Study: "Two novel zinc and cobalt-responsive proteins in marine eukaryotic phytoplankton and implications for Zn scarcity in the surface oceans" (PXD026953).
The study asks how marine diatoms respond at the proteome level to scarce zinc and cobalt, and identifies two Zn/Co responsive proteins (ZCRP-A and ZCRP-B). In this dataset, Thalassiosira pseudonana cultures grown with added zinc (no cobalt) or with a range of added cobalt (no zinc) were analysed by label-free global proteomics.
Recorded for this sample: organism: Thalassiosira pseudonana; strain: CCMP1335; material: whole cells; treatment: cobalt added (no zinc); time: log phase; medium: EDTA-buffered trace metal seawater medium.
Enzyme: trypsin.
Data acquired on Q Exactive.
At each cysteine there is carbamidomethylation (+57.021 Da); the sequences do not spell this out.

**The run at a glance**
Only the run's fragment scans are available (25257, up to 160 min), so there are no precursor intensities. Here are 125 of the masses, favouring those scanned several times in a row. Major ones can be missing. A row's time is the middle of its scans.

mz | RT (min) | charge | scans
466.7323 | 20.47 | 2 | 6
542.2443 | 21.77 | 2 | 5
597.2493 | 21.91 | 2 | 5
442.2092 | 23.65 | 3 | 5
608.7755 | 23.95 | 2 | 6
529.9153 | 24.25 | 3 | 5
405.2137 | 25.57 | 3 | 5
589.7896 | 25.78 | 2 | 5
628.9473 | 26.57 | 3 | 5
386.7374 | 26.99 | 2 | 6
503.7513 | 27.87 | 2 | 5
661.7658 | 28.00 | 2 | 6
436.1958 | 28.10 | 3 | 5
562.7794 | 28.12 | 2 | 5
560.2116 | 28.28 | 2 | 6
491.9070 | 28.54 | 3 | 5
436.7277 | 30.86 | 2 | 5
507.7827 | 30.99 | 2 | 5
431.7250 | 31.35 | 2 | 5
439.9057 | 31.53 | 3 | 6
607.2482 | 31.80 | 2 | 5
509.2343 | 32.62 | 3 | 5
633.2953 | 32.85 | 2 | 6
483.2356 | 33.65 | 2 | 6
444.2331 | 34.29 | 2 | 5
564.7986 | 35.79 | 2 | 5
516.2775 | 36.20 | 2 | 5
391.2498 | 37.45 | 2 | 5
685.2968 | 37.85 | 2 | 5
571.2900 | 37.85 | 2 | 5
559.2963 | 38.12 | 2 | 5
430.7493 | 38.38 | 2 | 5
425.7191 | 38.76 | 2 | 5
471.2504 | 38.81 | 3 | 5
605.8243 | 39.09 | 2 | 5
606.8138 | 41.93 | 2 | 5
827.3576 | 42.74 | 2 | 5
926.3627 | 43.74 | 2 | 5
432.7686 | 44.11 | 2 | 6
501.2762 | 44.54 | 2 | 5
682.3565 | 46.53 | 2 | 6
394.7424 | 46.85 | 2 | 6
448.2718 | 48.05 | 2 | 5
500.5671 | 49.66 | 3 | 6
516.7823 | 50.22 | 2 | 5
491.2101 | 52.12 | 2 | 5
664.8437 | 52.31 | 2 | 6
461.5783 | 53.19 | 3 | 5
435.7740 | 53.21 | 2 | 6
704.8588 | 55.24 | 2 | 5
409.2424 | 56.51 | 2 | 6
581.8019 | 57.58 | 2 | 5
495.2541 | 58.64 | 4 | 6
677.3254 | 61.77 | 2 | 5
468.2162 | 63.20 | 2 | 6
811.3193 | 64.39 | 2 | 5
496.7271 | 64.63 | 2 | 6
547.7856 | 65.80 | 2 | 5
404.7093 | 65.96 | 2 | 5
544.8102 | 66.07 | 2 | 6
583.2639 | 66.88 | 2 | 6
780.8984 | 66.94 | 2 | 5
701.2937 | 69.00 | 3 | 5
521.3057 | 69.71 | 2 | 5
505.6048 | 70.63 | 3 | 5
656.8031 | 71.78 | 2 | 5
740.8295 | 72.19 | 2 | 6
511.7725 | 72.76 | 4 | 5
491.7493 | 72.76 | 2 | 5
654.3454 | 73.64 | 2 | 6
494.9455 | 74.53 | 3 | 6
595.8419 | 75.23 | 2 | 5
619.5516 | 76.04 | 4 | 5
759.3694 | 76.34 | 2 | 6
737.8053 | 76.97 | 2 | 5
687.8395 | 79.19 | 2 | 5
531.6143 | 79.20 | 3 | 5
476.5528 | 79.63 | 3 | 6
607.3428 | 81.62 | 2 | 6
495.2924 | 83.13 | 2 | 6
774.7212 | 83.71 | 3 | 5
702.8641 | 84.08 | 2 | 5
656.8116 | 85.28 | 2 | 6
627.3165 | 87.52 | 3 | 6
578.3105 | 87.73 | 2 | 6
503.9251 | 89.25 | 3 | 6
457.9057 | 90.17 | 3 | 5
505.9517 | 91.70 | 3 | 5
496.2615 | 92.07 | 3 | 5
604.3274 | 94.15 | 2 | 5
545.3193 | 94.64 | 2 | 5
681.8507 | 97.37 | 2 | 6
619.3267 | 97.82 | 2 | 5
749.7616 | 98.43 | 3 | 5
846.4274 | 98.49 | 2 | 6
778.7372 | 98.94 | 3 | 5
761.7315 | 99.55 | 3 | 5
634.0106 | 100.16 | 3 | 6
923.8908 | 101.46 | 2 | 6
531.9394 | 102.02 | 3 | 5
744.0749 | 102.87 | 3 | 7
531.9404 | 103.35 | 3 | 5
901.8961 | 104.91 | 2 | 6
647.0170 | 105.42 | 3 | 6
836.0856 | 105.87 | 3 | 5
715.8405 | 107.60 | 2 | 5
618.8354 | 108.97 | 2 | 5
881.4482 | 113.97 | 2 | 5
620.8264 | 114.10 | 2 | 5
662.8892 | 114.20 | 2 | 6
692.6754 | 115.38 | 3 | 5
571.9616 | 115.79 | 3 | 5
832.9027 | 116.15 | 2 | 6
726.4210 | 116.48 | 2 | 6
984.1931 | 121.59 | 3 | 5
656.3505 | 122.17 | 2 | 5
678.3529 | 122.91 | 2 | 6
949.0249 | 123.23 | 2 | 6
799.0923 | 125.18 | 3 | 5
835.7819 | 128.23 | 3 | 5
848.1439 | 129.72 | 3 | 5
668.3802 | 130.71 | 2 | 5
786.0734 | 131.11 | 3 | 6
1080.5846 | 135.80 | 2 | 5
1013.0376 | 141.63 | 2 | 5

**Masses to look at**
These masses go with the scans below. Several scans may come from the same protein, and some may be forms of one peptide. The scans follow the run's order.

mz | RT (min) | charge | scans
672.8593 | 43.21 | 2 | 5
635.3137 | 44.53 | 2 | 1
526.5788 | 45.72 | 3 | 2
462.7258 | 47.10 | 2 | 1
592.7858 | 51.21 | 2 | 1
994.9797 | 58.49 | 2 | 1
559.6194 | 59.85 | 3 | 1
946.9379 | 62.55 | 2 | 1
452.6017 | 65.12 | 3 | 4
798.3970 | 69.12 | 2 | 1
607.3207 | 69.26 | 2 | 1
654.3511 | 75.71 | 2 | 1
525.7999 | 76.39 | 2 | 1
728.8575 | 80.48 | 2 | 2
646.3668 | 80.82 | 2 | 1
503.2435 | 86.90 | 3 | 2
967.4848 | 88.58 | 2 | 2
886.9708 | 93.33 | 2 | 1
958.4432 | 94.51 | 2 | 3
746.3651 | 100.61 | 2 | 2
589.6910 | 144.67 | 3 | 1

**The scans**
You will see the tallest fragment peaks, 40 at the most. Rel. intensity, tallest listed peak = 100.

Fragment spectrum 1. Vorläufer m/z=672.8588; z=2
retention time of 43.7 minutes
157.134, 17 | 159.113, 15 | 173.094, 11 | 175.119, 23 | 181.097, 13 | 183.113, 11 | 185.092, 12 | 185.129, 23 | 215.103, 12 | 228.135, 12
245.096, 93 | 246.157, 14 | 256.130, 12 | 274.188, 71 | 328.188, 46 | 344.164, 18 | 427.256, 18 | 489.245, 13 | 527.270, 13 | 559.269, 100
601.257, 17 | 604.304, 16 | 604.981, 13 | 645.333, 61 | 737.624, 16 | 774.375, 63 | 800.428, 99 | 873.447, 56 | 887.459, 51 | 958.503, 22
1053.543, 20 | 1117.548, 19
Ions assigned: a2 157.134, y1 175.119, b2 185.129, int. ASP 256.130, y2 274.188, y6 604.304, y8 800.428, y9 887.459, y10 958.503
Proposed peptide: IATTASPVSGADVR (prob. 99%)

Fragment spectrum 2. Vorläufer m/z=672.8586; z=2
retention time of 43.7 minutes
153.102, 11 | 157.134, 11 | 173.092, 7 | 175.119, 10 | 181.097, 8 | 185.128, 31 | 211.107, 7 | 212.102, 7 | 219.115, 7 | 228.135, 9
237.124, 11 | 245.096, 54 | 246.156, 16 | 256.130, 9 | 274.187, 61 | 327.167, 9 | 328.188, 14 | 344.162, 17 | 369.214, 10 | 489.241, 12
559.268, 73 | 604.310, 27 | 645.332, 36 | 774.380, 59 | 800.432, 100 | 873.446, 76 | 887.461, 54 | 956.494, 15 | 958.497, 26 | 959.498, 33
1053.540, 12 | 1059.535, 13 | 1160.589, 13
Same precursor as scan 1 and at about the same time. Shared peaks include that scan's b2, y1, y2, y6, y8, y9 and y10.
Ions assigned: a2 157.134, int. AT 173.092, y1 175.119, b2 185.128, int. ASP 256.130, y2 274.187, b4-H2O 369.214, y6 604.310, y8 800.432, y9 887.461, b11 956.494, y10 958.497, y11 1059.535, y12 1160.589
Proposed peptide: IATTASPVSGADVR (prob. 99%)

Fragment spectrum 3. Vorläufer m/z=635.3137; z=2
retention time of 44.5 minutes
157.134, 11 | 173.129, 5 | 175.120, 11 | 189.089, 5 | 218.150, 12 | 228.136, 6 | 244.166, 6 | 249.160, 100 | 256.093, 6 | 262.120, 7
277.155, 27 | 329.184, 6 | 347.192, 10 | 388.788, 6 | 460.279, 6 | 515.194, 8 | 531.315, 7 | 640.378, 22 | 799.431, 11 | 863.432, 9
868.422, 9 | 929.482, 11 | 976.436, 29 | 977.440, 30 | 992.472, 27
Ions assigned: none
Proposed peptide: no peptide assigned

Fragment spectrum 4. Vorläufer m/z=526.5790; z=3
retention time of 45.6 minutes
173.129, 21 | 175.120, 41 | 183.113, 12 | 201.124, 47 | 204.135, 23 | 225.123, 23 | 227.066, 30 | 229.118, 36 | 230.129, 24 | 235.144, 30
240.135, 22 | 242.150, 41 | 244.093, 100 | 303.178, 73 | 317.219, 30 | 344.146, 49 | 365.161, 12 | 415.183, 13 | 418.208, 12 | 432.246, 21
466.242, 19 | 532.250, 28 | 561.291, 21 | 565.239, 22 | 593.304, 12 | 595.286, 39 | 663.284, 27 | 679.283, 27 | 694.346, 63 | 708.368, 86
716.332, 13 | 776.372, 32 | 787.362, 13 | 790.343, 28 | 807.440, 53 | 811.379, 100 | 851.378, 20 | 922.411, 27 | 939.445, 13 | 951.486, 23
Ions assigned: y1 175.120, a2 201.124, b2 229.118, y2 303.178, b3 344.146, int. DDIA 415.183, y3 418.208, y4 565.239, y5 679.283, y6-CH4SO 716.332, y7 851.378
Proposed peptide: LDDIAAQATNM[Oxidation]DQR (prob. 99%)

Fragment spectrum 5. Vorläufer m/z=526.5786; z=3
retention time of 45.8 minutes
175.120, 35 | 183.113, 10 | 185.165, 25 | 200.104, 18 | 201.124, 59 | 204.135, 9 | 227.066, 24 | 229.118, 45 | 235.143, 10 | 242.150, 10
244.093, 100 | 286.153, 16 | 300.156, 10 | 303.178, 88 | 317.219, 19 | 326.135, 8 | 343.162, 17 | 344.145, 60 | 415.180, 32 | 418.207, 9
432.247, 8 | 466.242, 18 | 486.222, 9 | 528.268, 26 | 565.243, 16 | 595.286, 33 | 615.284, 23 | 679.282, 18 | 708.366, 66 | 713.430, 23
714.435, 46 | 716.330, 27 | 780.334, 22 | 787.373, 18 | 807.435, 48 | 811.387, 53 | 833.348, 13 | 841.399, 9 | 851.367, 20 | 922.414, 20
The same precursor as scan 4 and at about the same time. Shared peaks include scan 4's b2, b3, y1, y2, y3, y4, y5 and y7.
Ions assigned: y1 175.120, a2 201.124, b2 229.118, y2-NH3 286.153, int. DIA 300.156, y2 303.178, b3-H2O 326.135, b3 344.145, y3 418.207, b5 528.268, y4 565.243, y5-CH4SO 615.284, y5 679.282, y6-CH4SO 716.330, y6 780.334, y7-CH4SO 787.373, y7-H2O 833.348, y7 851.367
Proposed peptide: LDDIAAQATNM[Oxidation]DQR (prob. 99%)

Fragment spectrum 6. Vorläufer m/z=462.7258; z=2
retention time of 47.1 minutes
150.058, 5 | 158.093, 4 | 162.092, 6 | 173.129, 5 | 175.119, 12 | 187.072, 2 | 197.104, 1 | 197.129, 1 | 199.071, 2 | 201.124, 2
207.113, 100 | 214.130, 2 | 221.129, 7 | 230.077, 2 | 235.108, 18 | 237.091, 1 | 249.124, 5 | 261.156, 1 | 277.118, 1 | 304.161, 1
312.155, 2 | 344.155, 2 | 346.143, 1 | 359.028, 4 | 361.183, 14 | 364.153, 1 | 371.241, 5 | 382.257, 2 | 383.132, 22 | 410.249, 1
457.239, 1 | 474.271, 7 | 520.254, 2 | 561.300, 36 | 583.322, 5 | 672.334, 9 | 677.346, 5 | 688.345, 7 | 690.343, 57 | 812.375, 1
Ions assigned: y1-NH3 158.093, int. SL-CO 173.129, y1 175.119, int. GE 187.072, int. SL 201.124, a2 207.113, b2 235.108, int. FE-CO 249.124, int. FE 277.118, y2 304.161, y3-NH3 344.155, b3-H2O 346.143, y3 361.183, b3 364.153, y4-NH3 457.239, y4 474.271, y5 561.300, y6-H2O 672.334, y6 690.343
Proposed peptide: SFESLGER (prob. 99%)

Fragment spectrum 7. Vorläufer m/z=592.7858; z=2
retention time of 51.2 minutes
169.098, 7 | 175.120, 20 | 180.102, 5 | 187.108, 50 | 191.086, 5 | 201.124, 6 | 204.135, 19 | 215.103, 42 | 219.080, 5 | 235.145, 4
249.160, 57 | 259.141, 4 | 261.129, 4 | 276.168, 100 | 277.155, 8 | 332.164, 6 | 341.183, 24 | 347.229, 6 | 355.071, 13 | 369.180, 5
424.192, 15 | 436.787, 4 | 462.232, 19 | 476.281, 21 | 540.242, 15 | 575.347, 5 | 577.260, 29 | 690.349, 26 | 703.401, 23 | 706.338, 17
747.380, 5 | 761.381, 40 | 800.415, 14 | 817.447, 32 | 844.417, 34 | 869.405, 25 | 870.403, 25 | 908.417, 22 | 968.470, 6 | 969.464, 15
Ions assigned: y1 175.120, int. M[Oxidation]A-CO 191.086, int. M[Oxidation]A 219.080, a2 249.160, int. LM[Oxidation] 261.129, y2 276.168, b2 277.155, int. LM[Oxidation]A 332.164, b3 424.192, y4 462.232, y5 577.260, y6 690.349, y7 761.381, y8-CH4SO 844.417, y8 908.417
Proposed peptide: YLM[Oxidation]AIDADTR (prob. 99%)

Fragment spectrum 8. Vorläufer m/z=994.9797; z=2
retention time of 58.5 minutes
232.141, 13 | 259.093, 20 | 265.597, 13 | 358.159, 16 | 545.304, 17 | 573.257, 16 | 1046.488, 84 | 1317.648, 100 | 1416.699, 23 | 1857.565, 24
Ions assigned: y2 232.141, b2 259.093, b3 358.159, y5 545.304, b5 573.257, y10 1046.488, y13 1317.648, y14 1416.699
Proposed peptide: EEVSQVGTISANNDAEIGR (prob. 90%)

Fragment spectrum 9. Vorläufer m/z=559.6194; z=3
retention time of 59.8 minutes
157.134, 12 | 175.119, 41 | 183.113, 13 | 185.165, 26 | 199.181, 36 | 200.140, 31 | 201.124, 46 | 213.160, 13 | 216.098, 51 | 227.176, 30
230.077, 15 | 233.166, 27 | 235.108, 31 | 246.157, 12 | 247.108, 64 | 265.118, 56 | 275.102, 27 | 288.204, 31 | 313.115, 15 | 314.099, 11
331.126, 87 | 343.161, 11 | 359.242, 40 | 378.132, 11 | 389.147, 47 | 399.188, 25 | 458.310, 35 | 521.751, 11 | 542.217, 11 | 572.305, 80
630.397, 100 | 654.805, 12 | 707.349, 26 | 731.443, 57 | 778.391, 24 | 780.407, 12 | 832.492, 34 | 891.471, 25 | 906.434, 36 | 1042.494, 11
Ions assigned: y1 175.119, b2 216.098, int. GDG 230.077, y2 246.157, b3-H2O 313.115, b3-NH3 314.099, b3 331.126, int. NDI 343.161, y3 359.242, y4 458.310, y6 630.397, y7 731.443, y8 832.492
Proposed peptide: TNDIAGDGTTTATVLAR (prob. 99%)

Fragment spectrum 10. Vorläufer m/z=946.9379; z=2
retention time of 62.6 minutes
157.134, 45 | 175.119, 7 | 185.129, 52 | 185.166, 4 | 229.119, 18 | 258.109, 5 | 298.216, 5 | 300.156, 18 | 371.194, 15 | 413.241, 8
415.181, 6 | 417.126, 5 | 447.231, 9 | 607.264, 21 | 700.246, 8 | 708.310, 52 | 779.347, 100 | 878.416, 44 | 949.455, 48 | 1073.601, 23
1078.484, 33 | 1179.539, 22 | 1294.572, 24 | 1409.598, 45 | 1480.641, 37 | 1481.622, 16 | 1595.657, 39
Ions assigned: a2 157.134, y1 175.119, b2 185.129, int. LD 229.119, b3 298.216, int. LDA 300.156, int. EAVA 371.194, b4 413.241, int. LDAD 415.181, int. DADD 417.126, y4 447.231, y5 607.264, y6 708.310, y7 779.347, y8 878.416, y9 949.455, y10 1078.484, y11 1179.539, y12 1294.572, y13 1409.598, y14 1480.641, y15 1595.657
Proposed peptide: AILDADDTEAVATCSANR (prob. 99%)

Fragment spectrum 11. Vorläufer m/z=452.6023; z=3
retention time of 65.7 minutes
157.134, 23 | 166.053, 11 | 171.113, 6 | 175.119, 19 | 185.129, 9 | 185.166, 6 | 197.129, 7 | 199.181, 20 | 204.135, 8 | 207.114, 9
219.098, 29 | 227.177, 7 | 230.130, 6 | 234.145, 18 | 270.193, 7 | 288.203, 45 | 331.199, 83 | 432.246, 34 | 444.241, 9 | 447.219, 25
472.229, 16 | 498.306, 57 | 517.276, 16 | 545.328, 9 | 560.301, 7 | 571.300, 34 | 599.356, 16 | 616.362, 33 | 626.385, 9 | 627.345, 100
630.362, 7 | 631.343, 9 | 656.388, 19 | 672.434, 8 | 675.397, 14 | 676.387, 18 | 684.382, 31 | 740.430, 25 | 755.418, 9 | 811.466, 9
Ions assigned: int. IA-CO 157.134, int. IA 185.129, int. II-CO 199.181, int. II 227.177, y2 234.145, b2 270.193, y3 331.199, y4 432.246, b4 498.306, y5 545.328, a5 599.356, y6 616.362, b5 627.345, b6 740.430, b7 811.466
Proposed peptide: RIIDEIAITPSK (prob. 99%)

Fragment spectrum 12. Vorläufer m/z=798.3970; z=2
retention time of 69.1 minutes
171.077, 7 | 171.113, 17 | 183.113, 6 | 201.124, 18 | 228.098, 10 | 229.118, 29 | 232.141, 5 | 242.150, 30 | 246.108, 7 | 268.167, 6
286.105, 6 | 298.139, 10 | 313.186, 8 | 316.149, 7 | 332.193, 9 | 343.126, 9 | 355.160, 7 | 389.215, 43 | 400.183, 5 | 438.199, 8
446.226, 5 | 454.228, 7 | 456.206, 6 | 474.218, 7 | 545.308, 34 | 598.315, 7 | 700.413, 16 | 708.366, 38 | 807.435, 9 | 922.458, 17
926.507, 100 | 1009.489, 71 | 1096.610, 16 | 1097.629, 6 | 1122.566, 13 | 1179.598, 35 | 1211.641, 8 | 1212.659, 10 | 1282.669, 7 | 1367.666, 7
Ions assigned: int. GL 171.113, a2 201.124, int. STG-H2O 228.098, b2 229.118, int. STG 246.108, b3-H2O 298.139, b3 316.149, y3 332.193, y4 389.215, a5 446.226, b5-H2O 456.206, b5 474.218, y6 545.308, y7 708.366, y8 807.435, y9 922.458, y10 1009.489, y11 1122.566, y12 1179.598, y14 1367.666
Proposed peptide: LDSTGLSDVYGVGNAK (prob. 99%)

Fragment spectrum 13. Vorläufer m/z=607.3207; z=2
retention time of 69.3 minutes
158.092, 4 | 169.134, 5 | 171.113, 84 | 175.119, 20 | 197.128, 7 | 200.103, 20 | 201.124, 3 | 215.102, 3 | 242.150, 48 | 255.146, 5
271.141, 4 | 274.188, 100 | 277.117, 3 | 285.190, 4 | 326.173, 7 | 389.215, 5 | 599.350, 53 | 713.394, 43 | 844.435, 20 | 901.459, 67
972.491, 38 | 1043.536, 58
Ions assigned: y1-NH3 158.092, b2 171.113, y1 175.119, int. AAG 200.103, int. DV 215.102, b3 242.150, y2 274.188, int. PLD 326.173, y3 389.215, y5 599.350, y6 713.394, y7 844.435, y8 901.459, y9 972.491, y10 1043.536
Proposed peptide: AVAAGMNPLDVR (prob. 99%)

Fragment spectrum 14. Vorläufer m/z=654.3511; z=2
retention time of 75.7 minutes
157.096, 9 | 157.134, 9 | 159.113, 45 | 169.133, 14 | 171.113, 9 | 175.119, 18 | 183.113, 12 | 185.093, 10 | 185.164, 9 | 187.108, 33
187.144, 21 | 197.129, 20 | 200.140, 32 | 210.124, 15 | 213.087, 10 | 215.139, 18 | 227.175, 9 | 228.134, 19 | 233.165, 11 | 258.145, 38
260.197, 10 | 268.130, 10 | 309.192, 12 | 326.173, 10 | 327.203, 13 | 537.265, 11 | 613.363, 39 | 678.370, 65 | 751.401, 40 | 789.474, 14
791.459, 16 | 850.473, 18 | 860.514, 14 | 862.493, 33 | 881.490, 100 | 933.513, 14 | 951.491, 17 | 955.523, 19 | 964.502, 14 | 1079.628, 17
Ions assigned: none
Proposed peptide: no reliable match

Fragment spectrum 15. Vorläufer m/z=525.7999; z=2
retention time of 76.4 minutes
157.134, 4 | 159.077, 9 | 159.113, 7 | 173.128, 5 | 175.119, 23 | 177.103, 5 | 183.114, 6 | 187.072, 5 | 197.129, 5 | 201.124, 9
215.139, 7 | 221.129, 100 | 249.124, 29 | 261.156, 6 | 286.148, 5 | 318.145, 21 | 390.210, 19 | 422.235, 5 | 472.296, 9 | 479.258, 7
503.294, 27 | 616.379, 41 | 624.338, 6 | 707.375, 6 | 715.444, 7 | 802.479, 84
Ions assigned: int. LS-CO 173.128, y1 175.119, int. LS-H2O 183.114, int. LS 201.124, a2 221.129, b2 249.124, y2-NH3 286.148, b3-H2O 318.145, y3 390.210, y4 503.294, y5 616.379, y6 715.444, y7 802.479
Proposed peptide: TFSVLLSQR (prob. 99%)

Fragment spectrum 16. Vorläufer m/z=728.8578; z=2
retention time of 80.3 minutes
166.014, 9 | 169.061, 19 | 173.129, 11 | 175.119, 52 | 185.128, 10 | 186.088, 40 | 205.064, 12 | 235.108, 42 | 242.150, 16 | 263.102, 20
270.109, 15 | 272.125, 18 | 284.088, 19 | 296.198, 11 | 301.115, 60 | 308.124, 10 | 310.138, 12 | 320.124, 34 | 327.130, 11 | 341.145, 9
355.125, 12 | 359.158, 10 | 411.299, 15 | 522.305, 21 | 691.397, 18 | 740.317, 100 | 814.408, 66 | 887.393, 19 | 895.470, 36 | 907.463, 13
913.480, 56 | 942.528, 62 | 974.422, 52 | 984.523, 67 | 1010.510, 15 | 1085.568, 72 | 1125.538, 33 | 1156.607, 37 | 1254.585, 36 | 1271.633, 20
Ions assigned: b2-NH3 169.061, y1 175.119, int. AL 185.128, b2 186.088, b3-NH3 284.088, b3 301.115, b4-NH3 355.125, int. DATA 359.158, y4 522.305, y6 814.408, y7-H2O 895.470, y7 913.480, y8 984.523, y9 1085.568, y10 1156.607, y11 1271.633
Proposed peptide: GQDATAVYEALYR (prob. 99%)

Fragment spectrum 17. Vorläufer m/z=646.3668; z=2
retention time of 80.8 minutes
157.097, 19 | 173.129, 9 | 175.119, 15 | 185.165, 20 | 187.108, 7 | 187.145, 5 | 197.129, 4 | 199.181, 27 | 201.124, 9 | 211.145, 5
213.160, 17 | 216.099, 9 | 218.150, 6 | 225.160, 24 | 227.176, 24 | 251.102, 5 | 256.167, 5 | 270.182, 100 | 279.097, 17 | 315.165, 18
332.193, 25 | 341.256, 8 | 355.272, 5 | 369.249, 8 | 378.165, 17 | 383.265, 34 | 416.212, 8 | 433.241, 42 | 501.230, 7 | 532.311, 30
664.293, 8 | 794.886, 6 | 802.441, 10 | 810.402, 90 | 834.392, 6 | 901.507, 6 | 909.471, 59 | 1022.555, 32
Ions assigned: b2 157.097, int. VI-CO 185.165, int. IL-CO 199.181, y2-NH3 201.124, int. VI 213.160, int. TN 216.099, y2 218.150, int. IL 227.176, int. YD-CO 251.102, b3 270.182, int. YD 279.097, y3-NH3 315.165, y3 332.193, a4 355.272, int. VYD 378.165, b4 383.265, y4-NH3 416.212, y4 433.241, y5 532.311, y7 810.402, y8 909.471, y9 1022.555
Proposed peptide: GVILVYDVTNAK (prob. 99%)

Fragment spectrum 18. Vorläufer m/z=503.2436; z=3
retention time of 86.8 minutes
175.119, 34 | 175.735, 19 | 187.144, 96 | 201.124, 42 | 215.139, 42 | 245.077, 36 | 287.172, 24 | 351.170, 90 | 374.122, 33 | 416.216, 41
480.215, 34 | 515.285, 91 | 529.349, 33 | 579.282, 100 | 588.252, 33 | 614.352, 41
Ions assigned: a2 187.144, b2 215.139, int. ED 245.077, y3-CH4SO 287.172, y3 351.170, int. EDE 374.122, y4-CH4SO 416.216, y4 480.215, y5-CH4SO 515.285, y5 579.282, b5 588.252, y6-CH4SO 614.352
Proposed peptide: TIEDELEVVEGM[Oxidation]K (prob. 90%)

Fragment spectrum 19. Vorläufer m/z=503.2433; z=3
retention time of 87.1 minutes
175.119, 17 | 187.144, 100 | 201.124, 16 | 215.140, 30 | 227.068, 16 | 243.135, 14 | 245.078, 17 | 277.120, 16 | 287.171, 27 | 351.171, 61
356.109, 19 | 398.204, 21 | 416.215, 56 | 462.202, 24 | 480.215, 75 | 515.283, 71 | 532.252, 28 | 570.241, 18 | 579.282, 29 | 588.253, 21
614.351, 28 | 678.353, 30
Same precursor as scan 18 and at about the same time. Recurring here: that scan's b2, b5, y3, y4 and y5.
Ions assigned: a2 187.144, b2 215.140, int. ED-H2O 227.068, int. IE 243.135, int. ED 245.078, y2-NH3 277.120, y3-CH4SO 287.171, y3 351.171, y4-CH4SO 416.215, y4-H2O 462.202, y4 480.215, y5-CH4SO 515.283, b5-H2O 570.241, y5 579.282, b5 588.253, y6-CH4SO 614.351, y6 678.353
Proposed peptide: TIEDELEVVEGM[Oxidation]K (prob. 99%)

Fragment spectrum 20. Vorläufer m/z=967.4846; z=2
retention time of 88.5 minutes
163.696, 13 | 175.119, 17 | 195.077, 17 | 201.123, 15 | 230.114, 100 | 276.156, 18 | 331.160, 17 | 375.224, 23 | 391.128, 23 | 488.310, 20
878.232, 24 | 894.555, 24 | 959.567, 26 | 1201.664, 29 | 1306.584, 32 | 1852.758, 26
Ions assigned: b2 230.114, y2 276.156, b3 331.160, y3 375.224, int. TCE 391.128, y4 488.310, y10 1201.664
Proposed peptide: TQTCELENPM[Oxidation]ILLVEK (prob. 90%)

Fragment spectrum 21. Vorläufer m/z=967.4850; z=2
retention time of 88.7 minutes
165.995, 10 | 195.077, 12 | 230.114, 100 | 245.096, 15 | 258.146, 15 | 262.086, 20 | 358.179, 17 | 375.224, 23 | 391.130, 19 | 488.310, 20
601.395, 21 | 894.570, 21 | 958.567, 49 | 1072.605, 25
The same precursor as scan 20 and at about the same time. Shared peaks include that scan's b2, y3 and y4.
Ions assigned: b2 230.114, int. PM[Oxidation] 245.096, y2-H2O 258.146, int. TC 262.086, int. PM[Oxidation]I 358.179, y3 375.224, int. TCE 391.130, y4 488.310, y5 601.395, y8-CH4SO 894.570, y8 958.567, y9 1072.605
Proposed peptide: TQTCELENPM[Oxidation]ILLVEK (prob. 90%)

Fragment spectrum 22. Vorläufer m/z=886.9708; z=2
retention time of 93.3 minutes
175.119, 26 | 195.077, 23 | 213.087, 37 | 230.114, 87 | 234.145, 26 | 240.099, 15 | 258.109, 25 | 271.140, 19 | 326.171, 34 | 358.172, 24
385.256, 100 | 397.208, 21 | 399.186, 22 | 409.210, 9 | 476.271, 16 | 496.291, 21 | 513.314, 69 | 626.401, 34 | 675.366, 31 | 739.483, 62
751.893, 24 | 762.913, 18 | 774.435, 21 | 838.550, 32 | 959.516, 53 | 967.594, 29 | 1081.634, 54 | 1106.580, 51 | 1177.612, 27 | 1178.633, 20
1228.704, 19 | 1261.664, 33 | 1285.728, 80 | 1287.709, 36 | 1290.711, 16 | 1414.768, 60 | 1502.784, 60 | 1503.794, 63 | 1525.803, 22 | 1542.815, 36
Ions assigned: y1 175.119, b2-NH3 213.087, b2 230.114, int. QE-H2O 240.099, int. QE 258.109, b3 358.172, y3 385.256, y4-NH3 496.291, y4 513.314, y5 626.401, y6 739.483, y13-H2O 2+ 762.913, y7 838.550, y8 967.594, y9 1081.634, y10 1228.704, y11 1285.728, y12 1414.768, y13-NH3 1525.803, y13 1542.815
Proposed peptide: TQQEGFNEVLIQPLR as its M+1 isotope (prob. 99%)

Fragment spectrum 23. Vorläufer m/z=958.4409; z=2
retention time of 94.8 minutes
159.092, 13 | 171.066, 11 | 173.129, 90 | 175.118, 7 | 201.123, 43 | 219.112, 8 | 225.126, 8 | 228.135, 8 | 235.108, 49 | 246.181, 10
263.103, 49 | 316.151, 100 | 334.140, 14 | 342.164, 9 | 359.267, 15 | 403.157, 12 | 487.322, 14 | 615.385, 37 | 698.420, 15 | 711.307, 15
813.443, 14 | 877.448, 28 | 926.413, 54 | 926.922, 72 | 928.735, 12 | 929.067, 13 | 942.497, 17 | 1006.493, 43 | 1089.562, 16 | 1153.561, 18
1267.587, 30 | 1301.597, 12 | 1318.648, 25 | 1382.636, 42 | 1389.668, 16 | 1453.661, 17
Ions assigned: a2 173.129, b2 201.123, int. FA 219.112, int. DF-CO 235.108, y2 246.181, int. DF 263.103, b3 316.151, int. DFA 334.140, y3 359.267, y4 487.322, y6 615.385, y7-CH4SO 698.420, y8 877.448, y9-CH4SO 942.497, y9 1006.493, y10-CH4SO 1089.562, y10 1153.561, y11 1267.587, y12 1382.636, y13-CH4SO 1389.668, y13 1453.661
Proposed peptide: SIDFADNFEDM[Oxidation]GAQLVK (prob. 99%)

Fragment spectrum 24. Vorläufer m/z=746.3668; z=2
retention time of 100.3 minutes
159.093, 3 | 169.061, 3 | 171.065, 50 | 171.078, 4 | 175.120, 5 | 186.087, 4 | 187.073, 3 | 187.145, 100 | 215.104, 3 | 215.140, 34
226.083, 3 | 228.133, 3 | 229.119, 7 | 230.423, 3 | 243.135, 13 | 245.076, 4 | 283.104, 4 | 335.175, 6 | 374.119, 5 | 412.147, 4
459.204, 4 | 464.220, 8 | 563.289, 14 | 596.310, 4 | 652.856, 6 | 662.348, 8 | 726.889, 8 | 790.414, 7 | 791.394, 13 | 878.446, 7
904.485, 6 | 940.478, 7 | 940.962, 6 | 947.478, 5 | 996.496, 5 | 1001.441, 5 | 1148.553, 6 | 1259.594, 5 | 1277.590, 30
Against scan 19, the neutral mass is about 15.99 Da lighter. Recurring here: scan 19's b2. Shifted by that mass: that scan's y3 to 335.175, y4 to 464.220, y5 to 563.289, y6 to 662.348.
Ions assigned: int. EG-H2O 169.061, int. EG 187.073, a2 187.145, b2 215.140, int. EV 229.119, int. IE 243.135, int. ED 245.076, y3 335.175, int. EDE 374.119, b4 459.204, y4 464.220, y5 563.289, y6 662.348, y7 791.394, y8 904.485, y10 1148.553, y11-H2O 1259.594, y11 1277.590
Proposed peptide: TIEDELEVVEGMK (prob. 99%)

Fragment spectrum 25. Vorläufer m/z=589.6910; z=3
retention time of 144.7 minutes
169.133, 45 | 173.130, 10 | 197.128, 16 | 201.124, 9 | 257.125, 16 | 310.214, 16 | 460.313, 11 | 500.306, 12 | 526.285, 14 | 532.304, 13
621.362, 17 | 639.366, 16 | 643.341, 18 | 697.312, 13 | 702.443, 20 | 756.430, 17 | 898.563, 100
Ions assigned: int. PV-CO 169.133, int. SI-CO 173.130, int. PV 197.128, int. SI 201.124, int. QQ 257.125, int. IPV 310.214, y4 460.313, int. PVLES 526.285, b6 643.341, y6 702.443, b7 756.430, y8 898.563
Proposed peptide: VSSIQQLIPVLESIIK (prob. 90%)

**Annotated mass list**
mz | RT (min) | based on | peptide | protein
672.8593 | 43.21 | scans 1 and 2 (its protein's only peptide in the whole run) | IATTASPVSGADVR | EF-hand domain-containing protein (B8CGJ7) (rests on one peptide)
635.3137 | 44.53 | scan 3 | unassigned | -
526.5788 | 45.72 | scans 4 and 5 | LDDIAAQATNM[Oxidation]DQR | HSP60
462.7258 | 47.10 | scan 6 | SFESLGER | Uncharacterized protein (B8C184)
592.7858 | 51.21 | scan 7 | YLM[Oxidation]AIDADTR | chitin synthase (B8C4Q2)
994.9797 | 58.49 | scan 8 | EEVSQVGTISANNDAEIGR | HSP60
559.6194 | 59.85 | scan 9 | TNDIAGDGTTTATVLAR | HSP60
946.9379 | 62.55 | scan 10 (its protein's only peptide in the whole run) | AILDADDTEAVATCSANR | Uncharacterized protein (B8LDU0) (rests on one peptide)
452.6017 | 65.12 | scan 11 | RIIDEIAITPSK | 40S ribosomal protein S17 (B8LCF3)
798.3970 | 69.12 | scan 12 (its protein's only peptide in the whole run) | LDSTGLSDVYGVGNAK | L domain-like protein (B8C4I4) (rests on one peptide)
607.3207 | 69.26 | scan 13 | AVAAGMNPLDVR | HSP60
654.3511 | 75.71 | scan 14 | unassigned | -
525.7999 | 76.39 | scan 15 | TFSVLLSQR | chitin synthase (B8C4Q2)
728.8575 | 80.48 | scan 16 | GQDATAVYEALYR | chitin synthase (B8C4Q2)
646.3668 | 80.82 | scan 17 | GVILVYDVTNAK | Uncharacterized protein (B8C184)
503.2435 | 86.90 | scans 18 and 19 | TIEDELEVVEGM[Oxidation]K | HSP60
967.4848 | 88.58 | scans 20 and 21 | TQTCELENPM[Oxidation]ILLVEK | HSP60
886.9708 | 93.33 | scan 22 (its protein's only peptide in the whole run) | TQQEGFNEVLIQPLR as its M+1 isotope | Uncharacterized protein (B5YLP6) (rests on one peptide)
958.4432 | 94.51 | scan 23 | SIDFADNFEDM[Oxidation]GAQLVK | HSP60
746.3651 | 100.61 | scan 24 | TIEDELEVVEGMK | HSP60
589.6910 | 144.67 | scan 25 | VSSIQQLIPVLESIIK | HSP60

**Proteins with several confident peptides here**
- Scans 4, 5, 8, 9, 13, 18, 19, 20, 21, 23, 24 and 25: 8 peptides of Mitochondrial chaperonin (HSP60, B5YLQ5, Thalassiosira pseudonana). These scans cover residues 60-76, 82-98, 107-118, 143-161, 183-195, 211-226, 228-243 and 427-440 of its 557 residues.
- Scans 6 and 17: 2 peptides of Uncharacterized protein (THAPSDRAFT_33578, B8C184, Thalassiosira pseudonana). These scans cover residues 92-111 of its 181 residues.
- Scans 7, 15 and 16: 3 peptides of chitin synthase (THAPSDRAFT_28825, B8C4Q2, Thalassiosira pseudonana). These scans cover residues 197-209, 442-451 and 592-600 of its 869 residues.